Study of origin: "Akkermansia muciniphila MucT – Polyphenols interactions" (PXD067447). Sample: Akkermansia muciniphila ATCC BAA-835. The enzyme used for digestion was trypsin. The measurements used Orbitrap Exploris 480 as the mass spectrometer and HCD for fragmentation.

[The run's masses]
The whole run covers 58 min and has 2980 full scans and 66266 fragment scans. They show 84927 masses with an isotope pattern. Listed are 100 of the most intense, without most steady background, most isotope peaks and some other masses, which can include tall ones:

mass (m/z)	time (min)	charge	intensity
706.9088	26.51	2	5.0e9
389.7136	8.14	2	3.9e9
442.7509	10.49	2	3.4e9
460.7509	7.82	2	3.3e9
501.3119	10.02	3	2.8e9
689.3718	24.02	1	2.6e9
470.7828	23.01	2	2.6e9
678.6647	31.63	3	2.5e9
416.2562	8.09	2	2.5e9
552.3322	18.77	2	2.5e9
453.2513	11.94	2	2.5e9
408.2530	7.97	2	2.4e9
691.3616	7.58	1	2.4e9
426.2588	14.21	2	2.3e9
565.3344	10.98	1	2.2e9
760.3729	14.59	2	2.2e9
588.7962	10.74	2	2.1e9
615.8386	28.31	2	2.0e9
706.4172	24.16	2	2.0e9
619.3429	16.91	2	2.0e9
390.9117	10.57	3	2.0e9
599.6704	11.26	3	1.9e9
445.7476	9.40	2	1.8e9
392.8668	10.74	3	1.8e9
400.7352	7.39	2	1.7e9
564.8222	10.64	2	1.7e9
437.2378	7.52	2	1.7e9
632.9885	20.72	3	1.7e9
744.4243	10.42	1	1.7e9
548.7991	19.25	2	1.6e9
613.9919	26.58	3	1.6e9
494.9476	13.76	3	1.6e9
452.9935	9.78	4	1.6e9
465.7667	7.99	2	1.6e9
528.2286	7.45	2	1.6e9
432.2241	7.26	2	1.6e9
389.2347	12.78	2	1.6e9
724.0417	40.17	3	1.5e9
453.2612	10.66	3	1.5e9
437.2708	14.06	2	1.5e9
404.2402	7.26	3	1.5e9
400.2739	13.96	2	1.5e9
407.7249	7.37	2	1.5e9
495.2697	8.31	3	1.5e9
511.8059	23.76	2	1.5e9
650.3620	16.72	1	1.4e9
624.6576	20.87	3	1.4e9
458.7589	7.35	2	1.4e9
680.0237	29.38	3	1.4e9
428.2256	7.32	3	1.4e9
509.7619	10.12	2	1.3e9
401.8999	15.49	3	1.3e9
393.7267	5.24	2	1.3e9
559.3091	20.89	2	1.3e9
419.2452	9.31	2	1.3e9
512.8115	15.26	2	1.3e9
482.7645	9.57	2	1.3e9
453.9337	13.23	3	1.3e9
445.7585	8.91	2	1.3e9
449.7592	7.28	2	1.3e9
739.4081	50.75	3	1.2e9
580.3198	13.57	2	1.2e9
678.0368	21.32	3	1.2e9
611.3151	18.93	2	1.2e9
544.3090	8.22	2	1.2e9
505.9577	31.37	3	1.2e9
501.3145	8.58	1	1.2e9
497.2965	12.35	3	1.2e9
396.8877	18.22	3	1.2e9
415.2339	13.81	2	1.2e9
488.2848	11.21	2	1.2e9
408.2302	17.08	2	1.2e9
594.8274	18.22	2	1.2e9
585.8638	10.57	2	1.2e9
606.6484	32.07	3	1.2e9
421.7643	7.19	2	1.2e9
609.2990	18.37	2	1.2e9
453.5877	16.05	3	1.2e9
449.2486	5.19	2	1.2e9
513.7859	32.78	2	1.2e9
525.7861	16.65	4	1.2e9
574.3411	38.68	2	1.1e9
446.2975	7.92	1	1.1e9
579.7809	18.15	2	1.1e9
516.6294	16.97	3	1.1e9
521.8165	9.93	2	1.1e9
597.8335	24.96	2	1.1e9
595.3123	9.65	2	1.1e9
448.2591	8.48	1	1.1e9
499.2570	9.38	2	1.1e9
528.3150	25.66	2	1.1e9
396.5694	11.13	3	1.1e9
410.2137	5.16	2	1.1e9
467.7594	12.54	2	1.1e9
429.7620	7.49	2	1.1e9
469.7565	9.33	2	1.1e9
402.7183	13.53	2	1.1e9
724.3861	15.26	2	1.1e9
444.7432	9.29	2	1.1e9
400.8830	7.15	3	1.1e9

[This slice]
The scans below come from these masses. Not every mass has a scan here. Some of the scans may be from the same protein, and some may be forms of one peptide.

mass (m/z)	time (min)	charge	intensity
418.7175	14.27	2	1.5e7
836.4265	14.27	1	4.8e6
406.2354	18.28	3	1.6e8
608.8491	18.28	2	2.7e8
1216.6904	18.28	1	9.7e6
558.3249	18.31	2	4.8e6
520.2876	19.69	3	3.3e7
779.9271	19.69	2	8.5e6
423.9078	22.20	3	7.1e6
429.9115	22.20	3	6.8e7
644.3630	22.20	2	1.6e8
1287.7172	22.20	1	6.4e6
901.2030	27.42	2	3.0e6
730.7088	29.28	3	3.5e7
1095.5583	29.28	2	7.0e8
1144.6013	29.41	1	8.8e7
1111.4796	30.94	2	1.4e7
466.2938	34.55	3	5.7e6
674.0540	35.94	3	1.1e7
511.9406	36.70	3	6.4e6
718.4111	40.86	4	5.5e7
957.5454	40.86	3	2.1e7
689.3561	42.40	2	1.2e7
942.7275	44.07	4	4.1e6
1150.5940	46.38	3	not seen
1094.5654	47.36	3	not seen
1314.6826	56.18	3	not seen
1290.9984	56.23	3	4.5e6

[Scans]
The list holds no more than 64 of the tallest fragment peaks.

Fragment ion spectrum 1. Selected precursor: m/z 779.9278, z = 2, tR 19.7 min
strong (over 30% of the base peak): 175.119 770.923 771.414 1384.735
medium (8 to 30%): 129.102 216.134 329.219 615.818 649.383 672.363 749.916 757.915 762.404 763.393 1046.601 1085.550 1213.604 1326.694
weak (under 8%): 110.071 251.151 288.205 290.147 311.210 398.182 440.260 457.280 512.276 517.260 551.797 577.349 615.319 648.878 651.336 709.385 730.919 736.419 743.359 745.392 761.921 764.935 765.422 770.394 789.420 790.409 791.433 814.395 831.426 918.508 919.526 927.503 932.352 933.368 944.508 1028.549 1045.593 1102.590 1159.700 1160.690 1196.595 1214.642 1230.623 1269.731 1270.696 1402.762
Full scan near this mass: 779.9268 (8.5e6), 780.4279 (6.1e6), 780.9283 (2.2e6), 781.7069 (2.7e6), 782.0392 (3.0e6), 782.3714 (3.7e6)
Fragment assignments: 771.414 prec-NH3²⁺, 175.119 y1, 770.923 prec-H2O²⁺, 1384.735 b12, 216.134 b2, 672.363 y11²⁺, 1085.550 y9-NH3, 1213.604 y10-NH3, 329.219 b3, 615.818 y10²⁺, 1326.694 y11-NH3, 290.147 y2, 814.395 y6-NH3, 1230.623 y10, 831.426 y6, 1102.590 y9, 311.210 b3-H2O, 743.359 y5-NH3, 1269.731 b11, 457.280 b4, 551.797 y9²⁺, 736.419 y12²⁺, 944.508 y7
Putative peptide: SKIQGTLAQWRDR
How sure: confident, 99%
From: Glutamyl-tRNA(Gln) amidotransferase subunit A (gatA, B2UMP4)

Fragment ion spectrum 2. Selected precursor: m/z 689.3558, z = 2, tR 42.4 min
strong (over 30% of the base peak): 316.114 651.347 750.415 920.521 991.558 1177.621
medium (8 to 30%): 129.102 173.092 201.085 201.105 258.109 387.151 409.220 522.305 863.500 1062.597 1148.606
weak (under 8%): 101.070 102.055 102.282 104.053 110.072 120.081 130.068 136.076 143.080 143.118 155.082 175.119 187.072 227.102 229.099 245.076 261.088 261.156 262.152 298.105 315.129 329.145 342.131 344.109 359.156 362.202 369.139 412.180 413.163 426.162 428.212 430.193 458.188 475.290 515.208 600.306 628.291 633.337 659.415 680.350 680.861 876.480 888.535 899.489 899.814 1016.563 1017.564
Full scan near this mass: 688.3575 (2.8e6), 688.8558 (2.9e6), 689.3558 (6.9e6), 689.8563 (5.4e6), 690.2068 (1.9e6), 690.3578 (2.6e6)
Fragment assignments: 920.521 y8, 991.558 y9, 750.415 y6, 316.114 b3, 1177.621 y11, 651.347 y5, 201.085 b2, 173.092 a2, 863.500 y7, 1062.597 y10, 387.151 b4, 522.305 y4, 409.220 y3, 258.109 int(DAA), 359.156 a4, 120.081 immonium F, 187.072 int(DA), 175.119 y1, 458.188 b5, 262.152 y2, 628.291 b7, 430.193 a5, 102.055 immonium E, 245.076 int(ED), 369.139 b4-H2O, 515.208 b6, 298.105 b3-H2O, 315.129 int(DAAG), 680.350 prec-H2O²⁺, 633.337 y5-H2O
Putative peptide: AEDAAGLVELFSR
How sure: confident, 99%
From: Glutamyl-tRNA(Gln) amidotransferase subunit A (gatA, B2UMP4)

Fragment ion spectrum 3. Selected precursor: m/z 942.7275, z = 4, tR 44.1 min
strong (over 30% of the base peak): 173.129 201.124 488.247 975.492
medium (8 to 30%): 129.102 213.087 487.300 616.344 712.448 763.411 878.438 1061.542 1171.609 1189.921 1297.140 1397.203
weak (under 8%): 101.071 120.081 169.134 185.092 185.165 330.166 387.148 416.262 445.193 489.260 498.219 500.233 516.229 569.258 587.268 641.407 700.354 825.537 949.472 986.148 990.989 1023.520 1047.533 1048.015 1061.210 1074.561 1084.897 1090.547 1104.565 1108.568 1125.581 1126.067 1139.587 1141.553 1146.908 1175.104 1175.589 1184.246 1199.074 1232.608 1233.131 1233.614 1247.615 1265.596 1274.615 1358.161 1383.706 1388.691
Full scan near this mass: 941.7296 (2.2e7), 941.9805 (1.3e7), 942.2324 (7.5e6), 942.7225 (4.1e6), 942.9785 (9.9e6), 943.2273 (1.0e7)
Fragment assignments: 173.129 a2, 975.492 y9, 488.247 y9²⁺, 201.124 b2, 1189.921 y34³⁺, 763.411 y7, 1397.203 b27²⁺, 1171.609 y11, 878.438 y8, 487.300 y5, 213.087 int(PD), 1061.542 y30³⁺ M+1, 616.344 y6, 569.258 b6-H2O, 587.268 b6, 1146.908 y33³⁺, 1023.520 y29³⁺, 1084.897 y31³⁺, 445.193 b4, 120.081 immonium F, 498.219 b5-H2O, 1108.568 y32³⁺, 101.071 immonium Q, 700.354 b7, 416.262 y4, 330.166 b3, 1061.210 y30³⁺, 1388.691 b27-NH3²⁺, 1074.561 y10, 516.229 b5, 1274.615 y12, 1265.596 y24²⁺, 185.092 int(PD-CO)
Putative peptide: TVEDAAILLQAISGHDRKDSTSANCPVPDFEAALGR
How sure: probable, 90%
From: Glutamyl-tRNA(Gln) amidotransferase subunit A (gatA, B2UMP4)

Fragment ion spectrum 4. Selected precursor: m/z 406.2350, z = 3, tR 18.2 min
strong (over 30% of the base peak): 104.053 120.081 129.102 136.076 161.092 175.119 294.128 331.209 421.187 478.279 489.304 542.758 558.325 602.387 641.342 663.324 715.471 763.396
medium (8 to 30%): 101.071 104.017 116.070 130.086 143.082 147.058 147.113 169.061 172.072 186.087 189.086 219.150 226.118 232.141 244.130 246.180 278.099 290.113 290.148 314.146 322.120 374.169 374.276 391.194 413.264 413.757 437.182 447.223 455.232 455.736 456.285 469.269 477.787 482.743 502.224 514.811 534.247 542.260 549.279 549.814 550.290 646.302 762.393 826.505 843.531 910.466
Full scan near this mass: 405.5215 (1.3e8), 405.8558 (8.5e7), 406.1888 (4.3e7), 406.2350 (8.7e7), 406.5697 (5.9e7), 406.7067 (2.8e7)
Fragment assignments: 602.387 y5, 129.102 y1-H2O, 161.092 a2, 558.325 y10²⁺, 489.304 y4, 715.471 y6, 101.071 immonium Q, 514.811 y9²⁺, 843.531 y7, 147.113 y1, 374.276 y3, 477.787 y8-NH3²⁺, 189.086 b2, 826.505 y7-NH3, 502.224 b5, 549.814 y10-NH3²⁺, 413.757 y7-NH3²⁺, 246.180 y2, 130.086 y1-NH3, 413.264 y7-H2O²⁺, 374.169 b4, 314.146 int(GQQ), 456.285 int(LDKV)
Putative peptide: TSGQQLLDKVK
How sure: confident, 99%
From: Ice-binding protein C-terminal domain-containing protein (Amuc_0789, B2UQ88)

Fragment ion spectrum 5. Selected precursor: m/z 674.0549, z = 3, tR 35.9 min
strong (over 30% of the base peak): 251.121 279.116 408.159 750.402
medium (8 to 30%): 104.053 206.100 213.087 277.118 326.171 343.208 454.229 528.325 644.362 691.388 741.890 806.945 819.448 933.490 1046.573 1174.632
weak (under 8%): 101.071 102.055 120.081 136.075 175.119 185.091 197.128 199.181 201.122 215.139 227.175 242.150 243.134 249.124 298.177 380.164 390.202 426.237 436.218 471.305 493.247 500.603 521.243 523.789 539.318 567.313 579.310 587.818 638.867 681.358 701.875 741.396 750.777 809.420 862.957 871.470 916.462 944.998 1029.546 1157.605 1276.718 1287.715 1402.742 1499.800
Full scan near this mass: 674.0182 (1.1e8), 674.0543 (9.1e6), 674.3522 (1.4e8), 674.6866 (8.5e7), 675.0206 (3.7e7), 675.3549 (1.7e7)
Fragment assignments: 1276.718 y11, 638.867 y11²⁺, 199.181 a2, 227.175 b2, 136.075 immonium Y
Putative peptide: LLSPYVAPYDATSIRLLK
How sure: possible, 60%
From: Glutamyl-tRNA(Gln) amidotransferase subunit A (gatA, B2UMP4), if the peptide is right
Probably mixed in: MFEIPDIQLNQYGKPAR (3+), giving 175.119 y1, 279.116 b2, 343.208 y3, 408.159 b3, 471.305 y4, 521.243 b4, 528.325 y5, 691.388 y6, 819.448 y7, 933.490 y8, 1046.573 y9, 1174.632 y10, 1287.715 y11, 1402.742 y12, 1499.800 y13

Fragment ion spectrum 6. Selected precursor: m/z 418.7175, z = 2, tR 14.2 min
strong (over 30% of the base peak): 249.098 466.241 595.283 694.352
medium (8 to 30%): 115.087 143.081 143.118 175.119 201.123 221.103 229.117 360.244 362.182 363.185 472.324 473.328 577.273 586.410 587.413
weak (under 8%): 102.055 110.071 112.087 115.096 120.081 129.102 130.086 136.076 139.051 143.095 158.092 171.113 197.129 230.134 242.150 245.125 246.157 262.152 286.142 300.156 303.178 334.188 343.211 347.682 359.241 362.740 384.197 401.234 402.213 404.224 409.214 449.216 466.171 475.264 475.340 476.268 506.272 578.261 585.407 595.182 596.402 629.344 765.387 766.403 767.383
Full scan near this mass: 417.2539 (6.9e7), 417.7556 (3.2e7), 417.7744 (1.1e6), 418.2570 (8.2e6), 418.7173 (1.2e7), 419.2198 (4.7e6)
Fragment assignments: 595.283 y5, 466.241 y4, 694.352 y6, 115.087 a2, 143.081 b2, 175.119 y1, 577.273 y5-H2O, 201.123 int(VE-CO), 229.117 int(VE), 143.118 int(AV-CO), 242.150 b3, 120.081 immonium F, 765.387 y7, 245.125 y2-NH3, 578.261 y5-NH3, 158.092 y1-NH3, 171.113 int(AV), 262.152 y2, 347.682 y6²⁺, 449.216 y4-NH3, 102.055 immonium E, 286.142 int(VEG), 112.087 immonium R-NH3, 300.156 int(AVE)
Putative peptide: AAVEGFSR
How sure: confident, 99%
From: Protein serine/threonine phosphatase (Amuc_0616, B2UPH6)

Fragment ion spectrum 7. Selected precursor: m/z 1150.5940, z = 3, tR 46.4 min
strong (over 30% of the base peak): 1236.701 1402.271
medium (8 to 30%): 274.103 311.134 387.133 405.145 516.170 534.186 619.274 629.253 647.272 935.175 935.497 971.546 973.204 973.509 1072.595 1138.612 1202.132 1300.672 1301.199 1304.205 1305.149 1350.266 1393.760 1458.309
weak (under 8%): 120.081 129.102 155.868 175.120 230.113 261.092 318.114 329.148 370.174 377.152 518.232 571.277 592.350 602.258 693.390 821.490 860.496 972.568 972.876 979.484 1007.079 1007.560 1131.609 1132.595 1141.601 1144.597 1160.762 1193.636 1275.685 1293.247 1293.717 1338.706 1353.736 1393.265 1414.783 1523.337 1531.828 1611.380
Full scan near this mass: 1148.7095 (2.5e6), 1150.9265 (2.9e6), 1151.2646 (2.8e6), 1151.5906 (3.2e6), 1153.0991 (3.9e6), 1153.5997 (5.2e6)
Fragment assignments: 1304.205 y23²⁺, 971.546 y17²⁺, 534.186 b5, 516.170 b5-H2O, 387.133 b4-H2O, 1393.760 y25-H2O²⁺ M+1, 647.272 b6, 405.145 b4, 274.103 b3, 619.274 a6, 1202.132 y21²⁺, 629.253 b6-H2O, 1072.595 y19²⁺, 693.390 y7, 1144.597 prec-H2O³⁺, 129.102 y1-H2O, 1353.736 y24²⁺, 1275.685 y22²⁺, 1007.079 y18²⁺, 318.114 int(GME), 120.081 immonium F, 821.490 y8, 1193.636 y21-NH3²⁺, 1393.265 y25-H2O²⁺, 1160.762 y11, 377.152 a4, 592.350 y6
Putative peptide: ESGMELPVGFQMMAPHFREDLLLKTGFALGK
How sure: probable, 90%
From: Glutamyl-tRNA(Gln) amidotransferase subunit A (gatA, B2UMP4)

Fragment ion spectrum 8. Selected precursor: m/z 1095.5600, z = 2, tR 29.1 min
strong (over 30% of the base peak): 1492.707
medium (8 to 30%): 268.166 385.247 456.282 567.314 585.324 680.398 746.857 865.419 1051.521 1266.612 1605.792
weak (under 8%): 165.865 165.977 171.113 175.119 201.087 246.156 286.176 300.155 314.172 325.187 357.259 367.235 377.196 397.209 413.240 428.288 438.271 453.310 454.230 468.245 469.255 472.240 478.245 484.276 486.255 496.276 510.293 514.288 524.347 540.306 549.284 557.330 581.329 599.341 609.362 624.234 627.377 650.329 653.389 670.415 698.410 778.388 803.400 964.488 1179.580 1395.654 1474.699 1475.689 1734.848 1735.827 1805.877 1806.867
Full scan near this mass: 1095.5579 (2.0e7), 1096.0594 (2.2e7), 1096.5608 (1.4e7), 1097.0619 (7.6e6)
Fragment assignments: 1492.707 y14, 567.314 b6-H2O, 585.324 b6, 268.166 b3-H2O, 865.419 y8, 385.247 b4, 680.398 b7-H2O, 1051.521 y10, 746.857 y14²⁺, 1605.792 y15, 456.282 b5, 1266.612 y12, 286.176 b3, 698.410 b7, 413.240 int(IVAE), 1179.580 y11, 650.329 y6, 438.271 b5-H2O, 300.155 int(VAE), 1475.689 y14-NH3, 1806.867 y17 M+1, 478.245 y4, 549.284 y5, 1734.848 y16, 803.400 y15²⁺, 964.488 y9, 557.330 a6, 1395.654 y13, 1805.877 y17, 246.156 y2, 377.196 y3, 314.172 int(AEL), 175.119 y1, 367.235 b4-H2O, 1474.699 y14-H2O, 670.415 a7, 778.388 y7, 428.288 a5, 171.113 int(VA), 201.087 int(AE)
Putative peptide: ATIVAELPESQSVSQTATMAR
How sure: confident, 99%
From: Ice-binding protein C-terminal domain-containing protein (Amuc_0789, B2UQ88)

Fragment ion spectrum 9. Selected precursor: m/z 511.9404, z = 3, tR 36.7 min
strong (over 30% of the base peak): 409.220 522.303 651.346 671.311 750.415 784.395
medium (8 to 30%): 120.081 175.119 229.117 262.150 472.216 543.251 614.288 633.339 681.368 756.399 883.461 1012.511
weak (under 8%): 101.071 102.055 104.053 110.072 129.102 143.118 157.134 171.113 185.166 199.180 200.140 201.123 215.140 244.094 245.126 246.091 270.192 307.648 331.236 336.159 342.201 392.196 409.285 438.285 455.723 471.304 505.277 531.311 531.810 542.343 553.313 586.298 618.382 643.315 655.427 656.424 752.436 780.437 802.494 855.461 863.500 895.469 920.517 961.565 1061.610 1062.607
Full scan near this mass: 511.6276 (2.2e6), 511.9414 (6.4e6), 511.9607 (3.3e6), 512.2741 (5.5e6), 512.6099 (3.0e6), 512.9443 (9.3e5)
Against scan 2, the neutral mass is about 156.10 Da heavier. Recurring here: that scan's y1, y2, y3, y4, y5, y6, y7 and y8. Shifted by that mass: scan 2's b3 to 472.216 (b4 here), b4 to 543.251 (b5 here), b5 to 614.288 (b6 here), b6 to 671.311 (b7 here), b7 to 784.395 (b8 here).
Fragment assignments: 671.311 b7, 651.346 y5, 784.395 b8, 522.303 y4, 750.415 y6, 409.220 y3, 756.399 a8, 543.251 b5, 472.216 b4, 614.288 b6, 633.339 y5-H2O, 120.081 immonium F, 262.150 y2, 1012.511 b10, 175.119 y1, 229.117 int(VE), 883.461 b9, 920.517 y8, 201.123 int(VE-CO), 643.315 a7, 307.648 b6²⁺, 392.196 y3-NH3, 102.055 immonium E, 336.159 b7²⁺, 143.118 int(GL-CO), 586.298 a6, 863.500 y7, 245.126 y2-NH3, 342.201 int(LVE), 171.113 int(GL), 505.277 y4-NH3
Putative peptide: RAEDAAGLVELFSR
How sure: confident, 99%
From: Glutamyl-tRNA(Gln) amidotransferase subunit A (gatA, B2UMP4)
Probably mixed in: MNIITSAFLAARPK (3+), giving 246.091 b2, 471.304 y4, 542.343 y5, 655.427 y6, 802.494 y7, 1061.610 y10

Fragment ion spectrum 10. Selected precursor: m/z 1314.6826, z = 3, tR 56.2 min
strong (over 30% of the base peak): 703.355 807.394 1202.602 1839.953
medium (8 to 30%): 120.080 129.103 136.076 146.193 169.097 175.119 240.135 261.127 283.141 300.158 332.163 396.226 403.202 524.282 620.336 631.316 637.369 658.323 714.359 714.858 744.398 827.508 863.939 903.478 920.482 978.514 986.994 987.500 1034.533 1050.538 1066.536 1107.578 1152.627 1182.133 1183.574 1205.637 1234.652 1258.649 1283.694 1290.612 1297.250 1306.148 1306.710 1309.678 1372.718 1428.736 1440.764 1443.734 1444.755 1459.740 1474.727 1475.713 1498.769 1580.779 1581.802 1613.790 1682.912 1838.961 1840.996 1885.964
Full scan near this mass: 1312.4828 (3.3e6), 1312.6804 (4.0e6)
Fragment assignments: 1202.602 y11, 703.355 y6, 807.394 b15²⁺, 1839.953 y18 M+1, 1838.961 y18, 1372.718 y13, 1443.734 y14, 403.202 int(AMSI), 136.076 immonium Y, 987.500 b18-H2O²⁺ M+1, 396.226 int(IPAN), 283.141 int(PAN), 332.163 int(MSI), 1613.790 b15, 903.478 y8, 863.939 b16²⁺, 1034.533 y9, 986.994 b18-H2O²⁺, 175.119 y1, 1498.769 b14, 1050.538 b10, 524.282 int(PANLAG), 714.858 b13²⁺ M+1, 300.158 int(ALD), 714.359 b13²⁺
Putative peptide: IGDSALDHLQTYLADIYTIPANLAGLPAMSIPC(pam)GTVR
How sure: unlikely, 35%
From: Glutamyl-tRNA(Gln) amidotransferase subunit A (gatA, B2UMP4), if the peptide is right

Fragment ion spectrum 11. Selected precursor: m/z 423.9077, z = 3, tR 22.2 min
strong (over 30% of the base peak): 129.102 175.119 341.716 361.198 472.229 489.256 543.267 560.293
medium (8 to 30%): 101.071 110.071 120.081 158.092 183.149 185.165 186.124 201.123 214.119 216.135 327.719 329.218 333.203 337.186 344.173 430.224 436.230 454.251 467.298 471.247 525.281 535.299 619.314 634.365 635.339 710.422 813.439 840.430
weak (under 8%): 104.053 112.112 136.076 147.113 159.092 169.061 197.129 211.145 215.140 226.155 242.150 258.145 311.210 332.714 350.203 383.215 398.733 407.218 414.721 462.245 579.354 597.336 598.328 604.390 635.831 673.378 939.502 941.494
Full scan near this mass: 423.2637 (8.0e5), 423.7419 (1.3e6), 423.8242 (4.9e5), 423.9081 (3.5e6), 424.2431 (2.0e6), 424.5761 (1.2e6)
Relative to scan 1, this peptide measures about 289.14 Da lighter. The peaks in common include that scan's b2, b3 and y1. Shifted by that mass, divided by the ion's charge: scan 1's y9 to 813.439 (y7 here), y9²⁺ to 407.218 (y7²⁺ here), y10 to 941.494 (y8 here), y10²⁺ to 471.247 (y8²⁺ here).
Fragment assignments: 560.293 y4, 489.256 y3, 361.198 y2, 472.229 y3-NH3, 543.267 y4-NH3, 175.119 y1, 813.439 y7, 216.135 b2, 101.071 immonium Q, 710.422 b7, 158.092 y1-NH3, 471.247 y8²⁺, 344.173 y2-NH3, 329.218 b3, 242.150 int(IQ), 462.245 y8-H2O²⁺, 941.494 y8, 673.378 y5, 407.218 y7²⁺, 597.336 b6, 311.210 b3-H2O, 159.092 immonium W, 197.129 int(T(-h2o)L)
Putative peptide: SKIQGT(-h2o)LAQWR
How sure: probable, 85%
From: Glutamyl-tRNA(Gln) amidotransferase subunit A (gatA, B2UMP4)

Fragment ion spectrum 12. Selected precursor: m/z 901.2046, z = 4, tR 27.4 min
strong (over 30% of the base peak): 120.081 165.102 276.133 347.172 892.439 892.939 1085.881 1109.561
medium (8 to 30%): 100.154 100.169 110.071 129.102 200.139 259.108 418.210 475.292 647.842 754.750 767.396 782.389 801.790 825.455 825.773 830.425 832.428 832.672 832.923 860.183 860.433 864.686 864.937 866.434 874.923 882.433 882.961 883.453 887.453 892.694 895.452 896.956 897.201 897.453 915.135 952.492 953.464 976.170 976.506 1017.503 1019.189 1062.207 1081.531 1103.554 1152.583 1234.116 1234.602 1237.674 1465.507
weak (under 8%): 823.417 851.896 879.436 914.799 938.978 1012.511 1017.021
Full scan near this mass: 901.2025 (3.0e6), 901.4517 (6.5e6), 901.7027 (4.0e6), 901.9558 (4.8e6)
Fragment assignments: none
Putative peptide: no reliable match

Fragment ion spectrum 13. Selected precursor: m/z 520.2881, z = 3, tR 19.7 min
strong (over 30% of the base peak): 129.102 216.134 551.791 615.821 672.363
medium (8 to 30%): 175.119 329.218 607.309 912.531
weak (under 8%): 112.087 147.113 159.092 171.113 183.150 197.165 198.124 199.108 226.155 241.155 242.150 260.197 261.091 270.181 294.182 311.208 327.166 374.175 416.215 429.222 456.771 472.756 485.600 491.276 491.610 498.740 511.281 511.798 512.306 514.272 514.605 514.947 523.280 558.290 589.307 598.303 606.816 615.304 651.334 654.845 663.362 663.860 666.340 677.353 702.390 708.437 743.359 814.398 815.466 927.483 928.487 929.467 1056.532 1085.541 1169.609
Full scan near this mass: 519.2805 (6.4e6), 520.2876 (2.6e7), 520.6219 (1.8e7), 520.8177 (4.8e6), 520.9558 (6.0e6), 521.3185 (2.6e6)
The same neutral mass as scan 1, at another charge and at about the same time. Recurring here: that scan's b2, b3, y1, y9²⁺, y10²⁺ and y11²⁺.
Fragment assignments: 672.363 y11²⁺, 615.821 y10²⁺, 551.791 y9²⁺, 216.134 b2, 607.309 y10-NH3²⁺, 175.119 y1, 329.218 b3, 491.610 y12³⁺ M+1, 311.208 b3-H2O, 606.816 y10-H2O²⁺, 491.276 y12³⁺, 198.124 b2-H2O, 814.398 y6-NH3, 743.359 y5-NH3, 523.280 y8²⁺, 615.304 y4-NH3, 1085.541 y9-NH3, 242.150 int(IQ), 663.362 y11-H2O²⁺, 159.092 immonium W, 514.272 y8-H2O²⁺, 416.215 y6²⁺, 472.756 y7²⁺, 927.483 y7-NH3, 199.108 b2-NH3, 429.222 y3-NH3, 112.087 immonium R-NH3
Putative peptide: SKIQGTLAQWRDR
How sure: confident, 99%
From: Glutamyl-tRNA(Gln) amidotransferase subunit A (gatA, B2UMP4)
Probably mixed in: KPIIAANWK (2+), giving 147.113 y1, 226.155 b2, 589.307 y5, 702.390 y6, 708.437 b7, 912.531 y8

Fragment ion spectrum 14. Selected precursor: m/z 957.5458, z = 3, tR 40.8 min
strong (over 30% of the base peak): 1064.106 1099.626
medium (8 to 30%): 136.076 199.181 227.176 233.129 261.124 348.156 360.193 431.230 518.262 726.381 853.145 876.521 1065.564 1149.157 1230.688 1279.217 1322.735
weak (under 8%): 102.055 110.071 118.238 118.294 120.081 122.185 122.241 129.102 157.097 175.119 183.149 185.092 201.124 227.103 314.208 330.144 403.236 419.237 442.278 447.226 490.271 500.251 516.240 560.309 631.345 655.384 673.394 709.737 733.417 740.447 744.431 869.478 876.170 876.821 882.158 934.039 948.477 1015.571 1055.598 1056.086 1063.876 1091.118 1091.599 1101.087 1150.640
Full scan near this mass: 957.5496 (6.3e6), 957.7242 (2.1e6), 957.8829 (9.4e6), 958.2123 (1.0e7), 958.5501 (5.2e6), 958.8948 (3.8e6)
Fragment assignments: 1064.106 y20²⁺, 1099.626 y21²⁺, 1149.157 y22²⁺, 1279.217 y24²⁺, 1322.735 y25²⁺, 853.145 y24³⁺, 876.521 y17²⁺, 261.124 int(PY), 360.193 int(PYV), 227.176 b2, 199.181 a2, 136.076 immonium Y, 1230.688 y23²⁺, 348.156 int(SPY), 431.230 int(PYVA), 233.129 int(PY-CO), 447.226 int(SPYV), 882.158 y25³⁺, 314.208 b3, 330.144 int(SPY-H2O), 1015.571 y19²⁺, 673.394 b6, 185.092 int(SP), 1055.598 y20-NH3²⁺, 740.447 y8, 1091.118 y21-NH3²⁺, 744.431 b7, 934.039 y18²⁺, 442.278 y4, 157.097 int(SP-CO), 175.119 y1, 102.055 immonium E, 869.478 y9, 655.384 b6-H2O, 201.124 int(LS)
Putative peptide: LLSPYVAPYDATSIRLLKEAGGIPLGR
How sure: confident, 99%
From: Glutamyl-tRNA(Gln) amidotransferase subunit A (gatA, B2UMP4)

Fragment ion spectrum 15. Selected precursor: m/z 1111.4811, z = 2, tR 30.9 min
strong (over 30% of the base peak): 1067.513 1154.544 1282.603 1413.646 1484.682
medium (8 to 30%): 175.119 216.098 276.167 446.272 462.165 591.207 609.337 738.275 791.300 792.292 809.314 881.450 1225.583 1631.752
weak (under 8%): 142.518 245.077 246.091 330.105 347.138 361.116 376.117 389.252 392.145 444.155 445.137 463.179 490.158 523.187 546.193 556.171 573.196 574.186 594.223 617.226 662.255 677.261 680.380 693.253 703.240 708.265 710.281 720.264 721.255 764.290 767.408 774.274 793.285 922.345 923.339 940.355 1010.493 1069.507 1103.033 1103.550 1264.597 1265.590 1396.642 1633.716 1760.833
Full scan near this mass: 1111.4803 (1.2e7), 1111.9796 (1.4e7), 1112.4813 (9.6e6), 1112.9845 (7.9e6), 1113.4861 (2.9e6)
Fragment assignments: 1282.603 y13, 1154.544 y11, 1413.646 y14, 1484.682 y15, 1067.513 y10, 216.098 b2, 1225.583 y12, 446.272 y4, 809.314 b7, 881.450 y8, 609.337 y5, 1631.752 y16, 462.165 b4, 276.167 y2, 591.207 b5, 792.292 b7-NH3, 175.119 y1, 791.300 b7-H2O, 738.275 b6, 767.408 y7, 573.196 b5-H2O, 680.380 y6, 445.137 b4-NH3, 574.186 b5-NH3, 376.117 int(MDE), 721.255 b6-NH3, 347.138 b3, 1010.493 y9, 720.264 b6-H2O, 392.145 int(DEF), 1265.590 y13-H2O M+1, 245.077 int(DE), 940.355 b8, 490.158 int(NMDE), 1264.597 y13-H2O, 523.187 int(MDEF), 246.091 int(NM), 922.345 b8-H2O, 361.116 int(NMD), 389.252 y3, 710.281 a6, 444.155 b4-H2O
Putative peptide: TNMDEFAMGASGENSAYGITR
How sure: confident, 99%
From: Glutamyl-tRNA(Gln) amidotransferase subunit A (gatA, B2UMP4)

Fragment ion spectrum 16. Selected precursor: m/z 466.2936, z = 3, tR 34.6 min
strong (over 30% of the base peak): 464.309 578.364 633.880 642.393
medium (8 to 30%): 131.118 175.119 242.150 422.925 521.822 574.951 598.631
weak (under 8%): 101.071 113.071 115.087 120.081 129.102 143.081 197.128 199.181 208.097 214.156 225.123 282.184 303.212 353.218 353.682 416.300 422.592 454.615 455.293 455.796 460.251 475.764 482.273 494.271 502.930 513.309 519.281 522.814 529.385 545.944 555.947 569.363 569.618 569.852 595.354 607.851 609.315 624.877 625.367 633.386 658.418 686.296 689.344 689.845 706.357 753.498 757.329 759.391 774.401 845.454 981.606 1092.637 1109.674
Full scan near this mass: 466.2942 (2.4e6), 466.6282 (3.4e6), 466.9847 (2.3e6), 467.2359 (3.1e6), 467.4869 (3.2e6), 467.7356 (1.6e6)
Fragment assignments: 578.364 y9²⁺, 464.309 y7²⁺, 642.393 y10²⁺, 633.880 y10-NH3²⁺, 521.822 y8²⁺, 242.150 b2, 175.119 y1, 633.386 y10-H2O²⁺, 569.852 y9-NH3²⁺, 225.123 b2-NH3, 455.796 y7-NH3²⁺, 214.156 a2, 513.309 y8-NH3²⁺, 569.363 y9-H2O²⁺, 529.385 y4, 101.071 immonium Q, 303.212 y2, 416.300 y3
Putative peptide: LQLDLRELLKR
How sure: confident, 99%
From: Anaerobic ribonucleoside-triphosphate reductase (Amuc_0862, B2UQG0)

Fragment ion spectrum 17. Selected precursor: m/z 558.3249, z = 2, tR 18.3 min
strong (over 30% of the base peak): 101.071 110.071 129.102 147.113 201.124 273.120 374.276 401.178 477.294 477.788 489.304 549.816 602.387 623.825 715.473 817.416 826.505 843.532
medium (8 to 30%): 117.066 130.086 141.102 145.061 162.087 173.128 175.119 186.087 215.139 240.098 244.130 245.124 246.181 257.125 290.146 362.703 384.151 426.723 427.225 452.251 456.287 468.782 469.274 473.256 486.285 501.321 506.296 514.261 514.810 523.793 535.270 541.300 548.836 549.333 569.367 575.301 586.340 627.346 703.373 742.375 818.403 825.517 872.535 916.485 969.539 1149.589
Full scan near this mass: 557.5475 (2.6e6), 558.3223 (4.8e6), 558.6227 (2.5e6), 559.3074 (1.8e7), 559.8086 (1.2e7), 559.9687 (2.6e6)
Against scan 4, the neutral mass is about 101.05 Da lighter. Recurring here: scan 4's y1, y2, y3, y4, y5, y6, y7 and y9²⁺. Moved by the same mass: that scan's b4 to 273.120 (b3 here), b5 to 401.178 (b4 here).
Fragment assignments: 129.102 y1-H2O, 715.473 y6, 602.387 y5, 101.071 immonium Q, 843.532 y7, 147.113 y1, 826.505 y7-NH3, 477.788 y8-NH3²⁺, 489.304 y4, 273.120 b3, 374.276 y3, 401.178 b4, 477.294 y8-H2O²⁺, 549.816 prec-NH3²⁺, 145.061 b2, 427.225 b8-NH3²⁺, 130.086 y1-NH3, 969.539 b9, 514.810 y9²⁺, 514.261 b5, 246.181 y2, 186.087 int(GQ), 825.517 y7-H2O, 244.130 int(DK), 117.066 a2, 627.346 b6, 257.125 int(QQ), 245.124 a3, 742.375 b7, 506.296 y9-NH3²⁺, 384.151 b4-NH3
Putative peptide: SGQQLLDKVK
How sure: confident, 99%
From: Ice-binding protein C-terminal domain-containing protein (Amuc_0789, B2UQ88)

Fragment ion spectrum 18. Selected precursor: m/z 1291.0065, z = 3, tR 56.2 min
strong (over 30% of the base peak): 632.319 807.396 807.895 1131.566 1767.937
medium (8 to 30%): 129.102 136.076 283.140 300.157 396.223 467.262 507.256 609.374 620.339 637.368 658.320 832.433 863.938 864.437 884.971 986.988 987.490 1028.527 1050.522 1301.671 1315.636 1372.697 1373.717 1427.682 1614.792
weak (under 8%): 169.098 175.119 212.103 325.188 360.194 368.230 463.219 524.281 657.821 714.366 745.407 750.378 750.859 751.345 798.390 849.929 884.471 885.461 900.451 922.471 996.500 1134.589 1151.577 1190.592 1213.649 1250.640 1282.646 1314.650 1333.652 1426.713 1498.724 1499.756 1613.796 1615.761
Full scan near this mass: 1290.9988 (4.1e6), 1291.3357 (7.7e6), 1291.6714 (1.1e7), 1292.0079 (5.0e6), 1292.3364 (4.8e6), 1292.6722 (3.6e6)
Fragment assignments: 1131.566 y11, 807.895 b15²⁺ M+1, 807.396 b15²⁺, 632.319 y6, 1767.937 y18, 1301.671 y13, 1372.697 y14, 396.223 int(IPAN), 987.490 b18-NH3²⁺, 1050.522 b10, 864.437 b16²⁺ M+1, 283.140 int(PAN), 300.157 int(ALD), 986.988 b18-H2O²⁺, 832.433 y8, 863.938 b16²⁺, 1614.792 b15 M+1, 467.262 int(PANLA), 884.971 y18²⁺ M+1, 136.076 immonium Y, 1314.650 b12, 524.281 int(PANLAG), 1613.796 b15, 1151.577 b11, 169.098 int(PA), 657.821 b12²⁺, 175.119 y1, 714.366 b13²⁺, 884.471 y18²⁺, 745.407 y7, 798.390 b15-H2O²⁺, 463.219 int(YLAD), 1213.649 y24-H2O²⁺, 922.471 b9
Putative peptide: IGDSALDHLQTYLADIYTIPANLAGLPAMSIPCGTVR
How sure: probable, 90%
From: Glutamyl-tRNA(Gln) amidotransferase subunit A (gatA, B2UMP4)

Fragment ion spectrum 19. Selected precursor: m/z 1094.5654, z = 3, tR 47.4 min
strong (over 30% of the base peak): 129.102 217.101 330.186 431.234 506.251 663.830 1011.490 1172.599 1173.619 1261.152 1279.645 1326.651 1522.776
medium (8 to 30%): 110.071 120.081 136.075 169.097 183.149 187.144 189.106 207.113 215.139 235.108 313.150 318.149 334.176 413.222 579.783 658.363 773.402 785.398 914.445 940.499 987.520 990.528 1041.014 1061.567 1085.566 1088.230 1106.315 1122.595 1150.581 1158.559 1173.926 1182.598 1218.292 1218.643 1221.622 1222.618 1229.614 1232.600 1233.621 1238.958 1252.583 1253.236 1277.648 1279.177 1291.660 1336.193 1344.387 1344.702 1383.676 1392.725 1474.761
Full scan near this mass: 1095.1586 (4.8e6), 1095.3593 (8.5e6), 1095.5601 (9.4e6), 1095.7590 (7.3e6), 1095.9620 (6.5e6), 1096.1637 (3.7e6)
Fragment assignments: 1172.599 y20²⁺, 217.101 b2-H2O, 1279.645 y22²⁺, 120.081 immonium F, 987.520 y8, 1474.761 y25²⁺, 136.075 immonium Y, 1336.193 y23²⁺, 235.108 b2, 658.363 y5, 334.176 b3, 207.113 a2, 773.402 y6
Putative peptide: SFVYNLN(deam)VPSRWGQSPFTNVTIDWTVPR
How sure: unlikely, 35%
Lower-ranked matches: SFVYNLNVPSRWGQSPFTNVTIDWTVPR isolated at M+1 (unlikely, 35%); SFVYNLNVPSRWGQSPFTN(deam)VTIDWTVPR (unlikely, 5%)
The 1 Da shift has two readings: isotope or deamidation.
From: Anaerobic ribonucleoside-triphosphate reductase (Amuc_0862, B2UQG0), if the peptide is right

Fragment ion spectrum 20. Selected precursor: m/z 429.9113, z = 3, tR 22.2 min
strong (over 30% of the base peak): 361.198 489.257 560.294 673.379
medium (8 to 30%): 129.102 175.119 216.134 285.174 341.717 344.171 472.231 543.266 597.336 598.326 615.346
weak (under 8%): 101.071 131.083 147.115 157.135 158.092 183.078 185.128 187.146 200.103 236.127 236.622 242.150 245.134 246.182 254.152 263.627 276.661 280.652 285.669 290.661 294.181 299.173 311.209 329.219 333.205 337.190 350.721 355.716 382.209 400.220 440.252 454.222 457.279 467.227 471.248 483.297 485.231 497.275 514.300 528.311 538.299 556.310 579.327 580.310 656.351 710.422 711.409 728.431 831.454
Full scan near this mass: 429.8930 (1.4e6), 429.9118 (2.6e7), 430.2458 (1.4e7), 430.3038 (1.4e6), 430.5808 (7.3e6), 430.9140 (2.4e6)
Compared with scan 11, the neutral mass is about 18.01 Da heavier. Recurring here: that scan's b2, b3, y1, y2, y3, y4 and y5. Moved by the same mass: that scan's b6 to 615.346, b7 to 728.431, y7 to 831.454.
Fragment assignments: 560.294 y4, 489.257 y3, 361.198 y2, 673.379 y5, 597.336 b6-H2O, 472.231 y3-NH3, 598.326 b6-NH3, 615.346 b6, 175.119 y1, 543.266 y4-NH3, 344.171 y2-NH3, 216.134 b2, 728.431 b7, 471.248 y8-H2O²⁺, 710.422 b7-H2O, 101.071 immonium Q, 299.173 b6-H2O²⁺, 185.128 int(LA), 711.409 b7-NH3, 514.300 b5, 158.092 y1-NH3, 311.209 b3-H2O, 329.219 b3, 831.454 y7, 200.103 int(AQ), 242.150 int(IQ), 337.190 y5²⁺, 497.275 b5-NH3, 157.135 int(LA-CO), 280.652 y4²⁺, 457.279 b4, 440.252 b4-NH3, 236.622 y3-NH3²⁺, 245.134 y3²⁺, 656.351 y5-NH3, 400.220 int(IQGT), 355.716 b7-H2O²⁺
Putative peptide: SKIQGTLAQWR
How sure: probable, 95%
From: Glutamyl-tRNA(Gln) amidotransferase subunit A (gatA, B2UMP4)

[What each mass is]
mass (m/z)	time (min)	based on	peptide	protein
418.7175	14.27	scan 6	AAVEGFSR	Protein serine/threonine phosphatase (B2UPH6)
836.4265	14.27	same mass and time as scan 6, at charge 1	AAVEGFSR	Protein serine/threonine phosphatase (B2UPH6)
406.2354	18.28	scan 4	TSGQQLLDKVK	Ice-binding protein C-terminal domain-containing protein (B2UQ88)
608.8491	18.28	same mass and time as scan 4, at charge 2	TSGQQLLDKVK	Ice-binding protein C-terminal domain-containing protein (B2UQ88)
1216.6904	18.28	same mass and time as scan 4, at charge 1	TSGQQLLDKVK	Ice-binding protein C-terminal domain-containing protein (B2UQ88)
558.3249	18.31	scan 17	SGQQLLDKVK	Ice-binding protein C-terminal domain-containing protein (B2UQ88)
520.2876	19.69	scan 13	SKIQGTLAQWRDR	gatA
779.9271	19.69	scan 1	SKIQGTLAQWRDR	gatA
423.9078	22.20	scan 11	SKIQGT(-h2o)LAQWR	gatA
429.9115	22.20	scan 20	SKIQGTLAQWR	gatA
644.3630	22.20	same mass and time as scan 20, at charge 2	SKIQGTLAQWR	gatA
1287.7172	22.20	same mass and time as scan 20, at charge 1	SKIQGTLAQWR	gatA
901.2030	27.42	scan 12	unassigned	-
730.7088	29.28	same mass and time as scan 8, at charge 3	ATIVAELPESQSVSQTATMAR	Ice-binding protein C-terminal domain-containing protein (B2UQ88)
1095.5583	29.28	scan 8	ATIVAELPESQSVSQTATMAR	Ice-binding protein C-terminal domain-containing protein (B2UQ88)
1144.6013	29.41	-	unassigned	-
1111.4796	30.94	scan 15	TNMDEFAMGASGENSAYGITR	gatA
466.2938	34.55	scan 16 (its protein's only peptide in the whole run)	LQLDLRELLKR	Anaerobic ribonucleoside-triphosphate reductase (B2UQG0) (rests on one peptide)
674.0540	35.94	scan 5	LLSPYVAPYDATSIRLLK (uncertain)	gatA, if the peptide is right
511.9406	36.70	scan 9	RAEDAAGLVELFSR	gatA
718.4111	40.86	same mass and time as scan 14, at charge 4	LLSPYVAPYDATSIRLLKEAGGIPLGR	gatA
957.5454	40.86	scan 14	LLSPYVAPYDATSIRLLKEAGGIPLGR	gatA
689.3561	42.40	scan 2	AEDAAGLVELFSR	gatA
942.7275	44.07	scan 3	TVEDAAILLQAISGHDRKDSTSANCPVPDFEAALGR	gatA
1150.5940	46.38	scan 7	ESGMELPVGFQMMAPHFREDLLLKTGFALGK	gatA
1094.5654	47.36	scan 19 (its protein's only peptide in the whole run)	SFVYNLN(deam)VPSRWGQSPFTNVTIDWTVPR (only a guess)	Anaerobic ribonucleoside-triphosphate reductase (B2UQG0), if the peptide is right (rests on one peptide)
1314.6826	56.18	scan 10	IGDSALDHLQTYLADIYTIPANLAGLPAMSIPC(pam)GTVR (only a guess)	gatA, if the peptide is right
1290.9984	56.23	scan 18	IGDSALDHLQTYLADIYTIPANLAGLPAMSIPCGTVR	gatA

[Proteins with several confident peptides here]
- Scans 1, 2, 3, 7, 9, 11, 13, 14, 15, 18 and 20: 9 peptides of Glutamyl-tRNA(Gln) amidotransferase subunit A (gatA, B2UMP4). These scans cover residues 2-14, 87-134, 211-246, 324-337 and 403-470 of its 470 residues. Scans 5 and 10 may belong here too.
- Scans 4, 8 and 17: 3 peptides of Ice-binding protein C-terminal domain-containing protein (Amuc_0789, B2UQ88). These scans cover residues 7-38 of its 217 residues.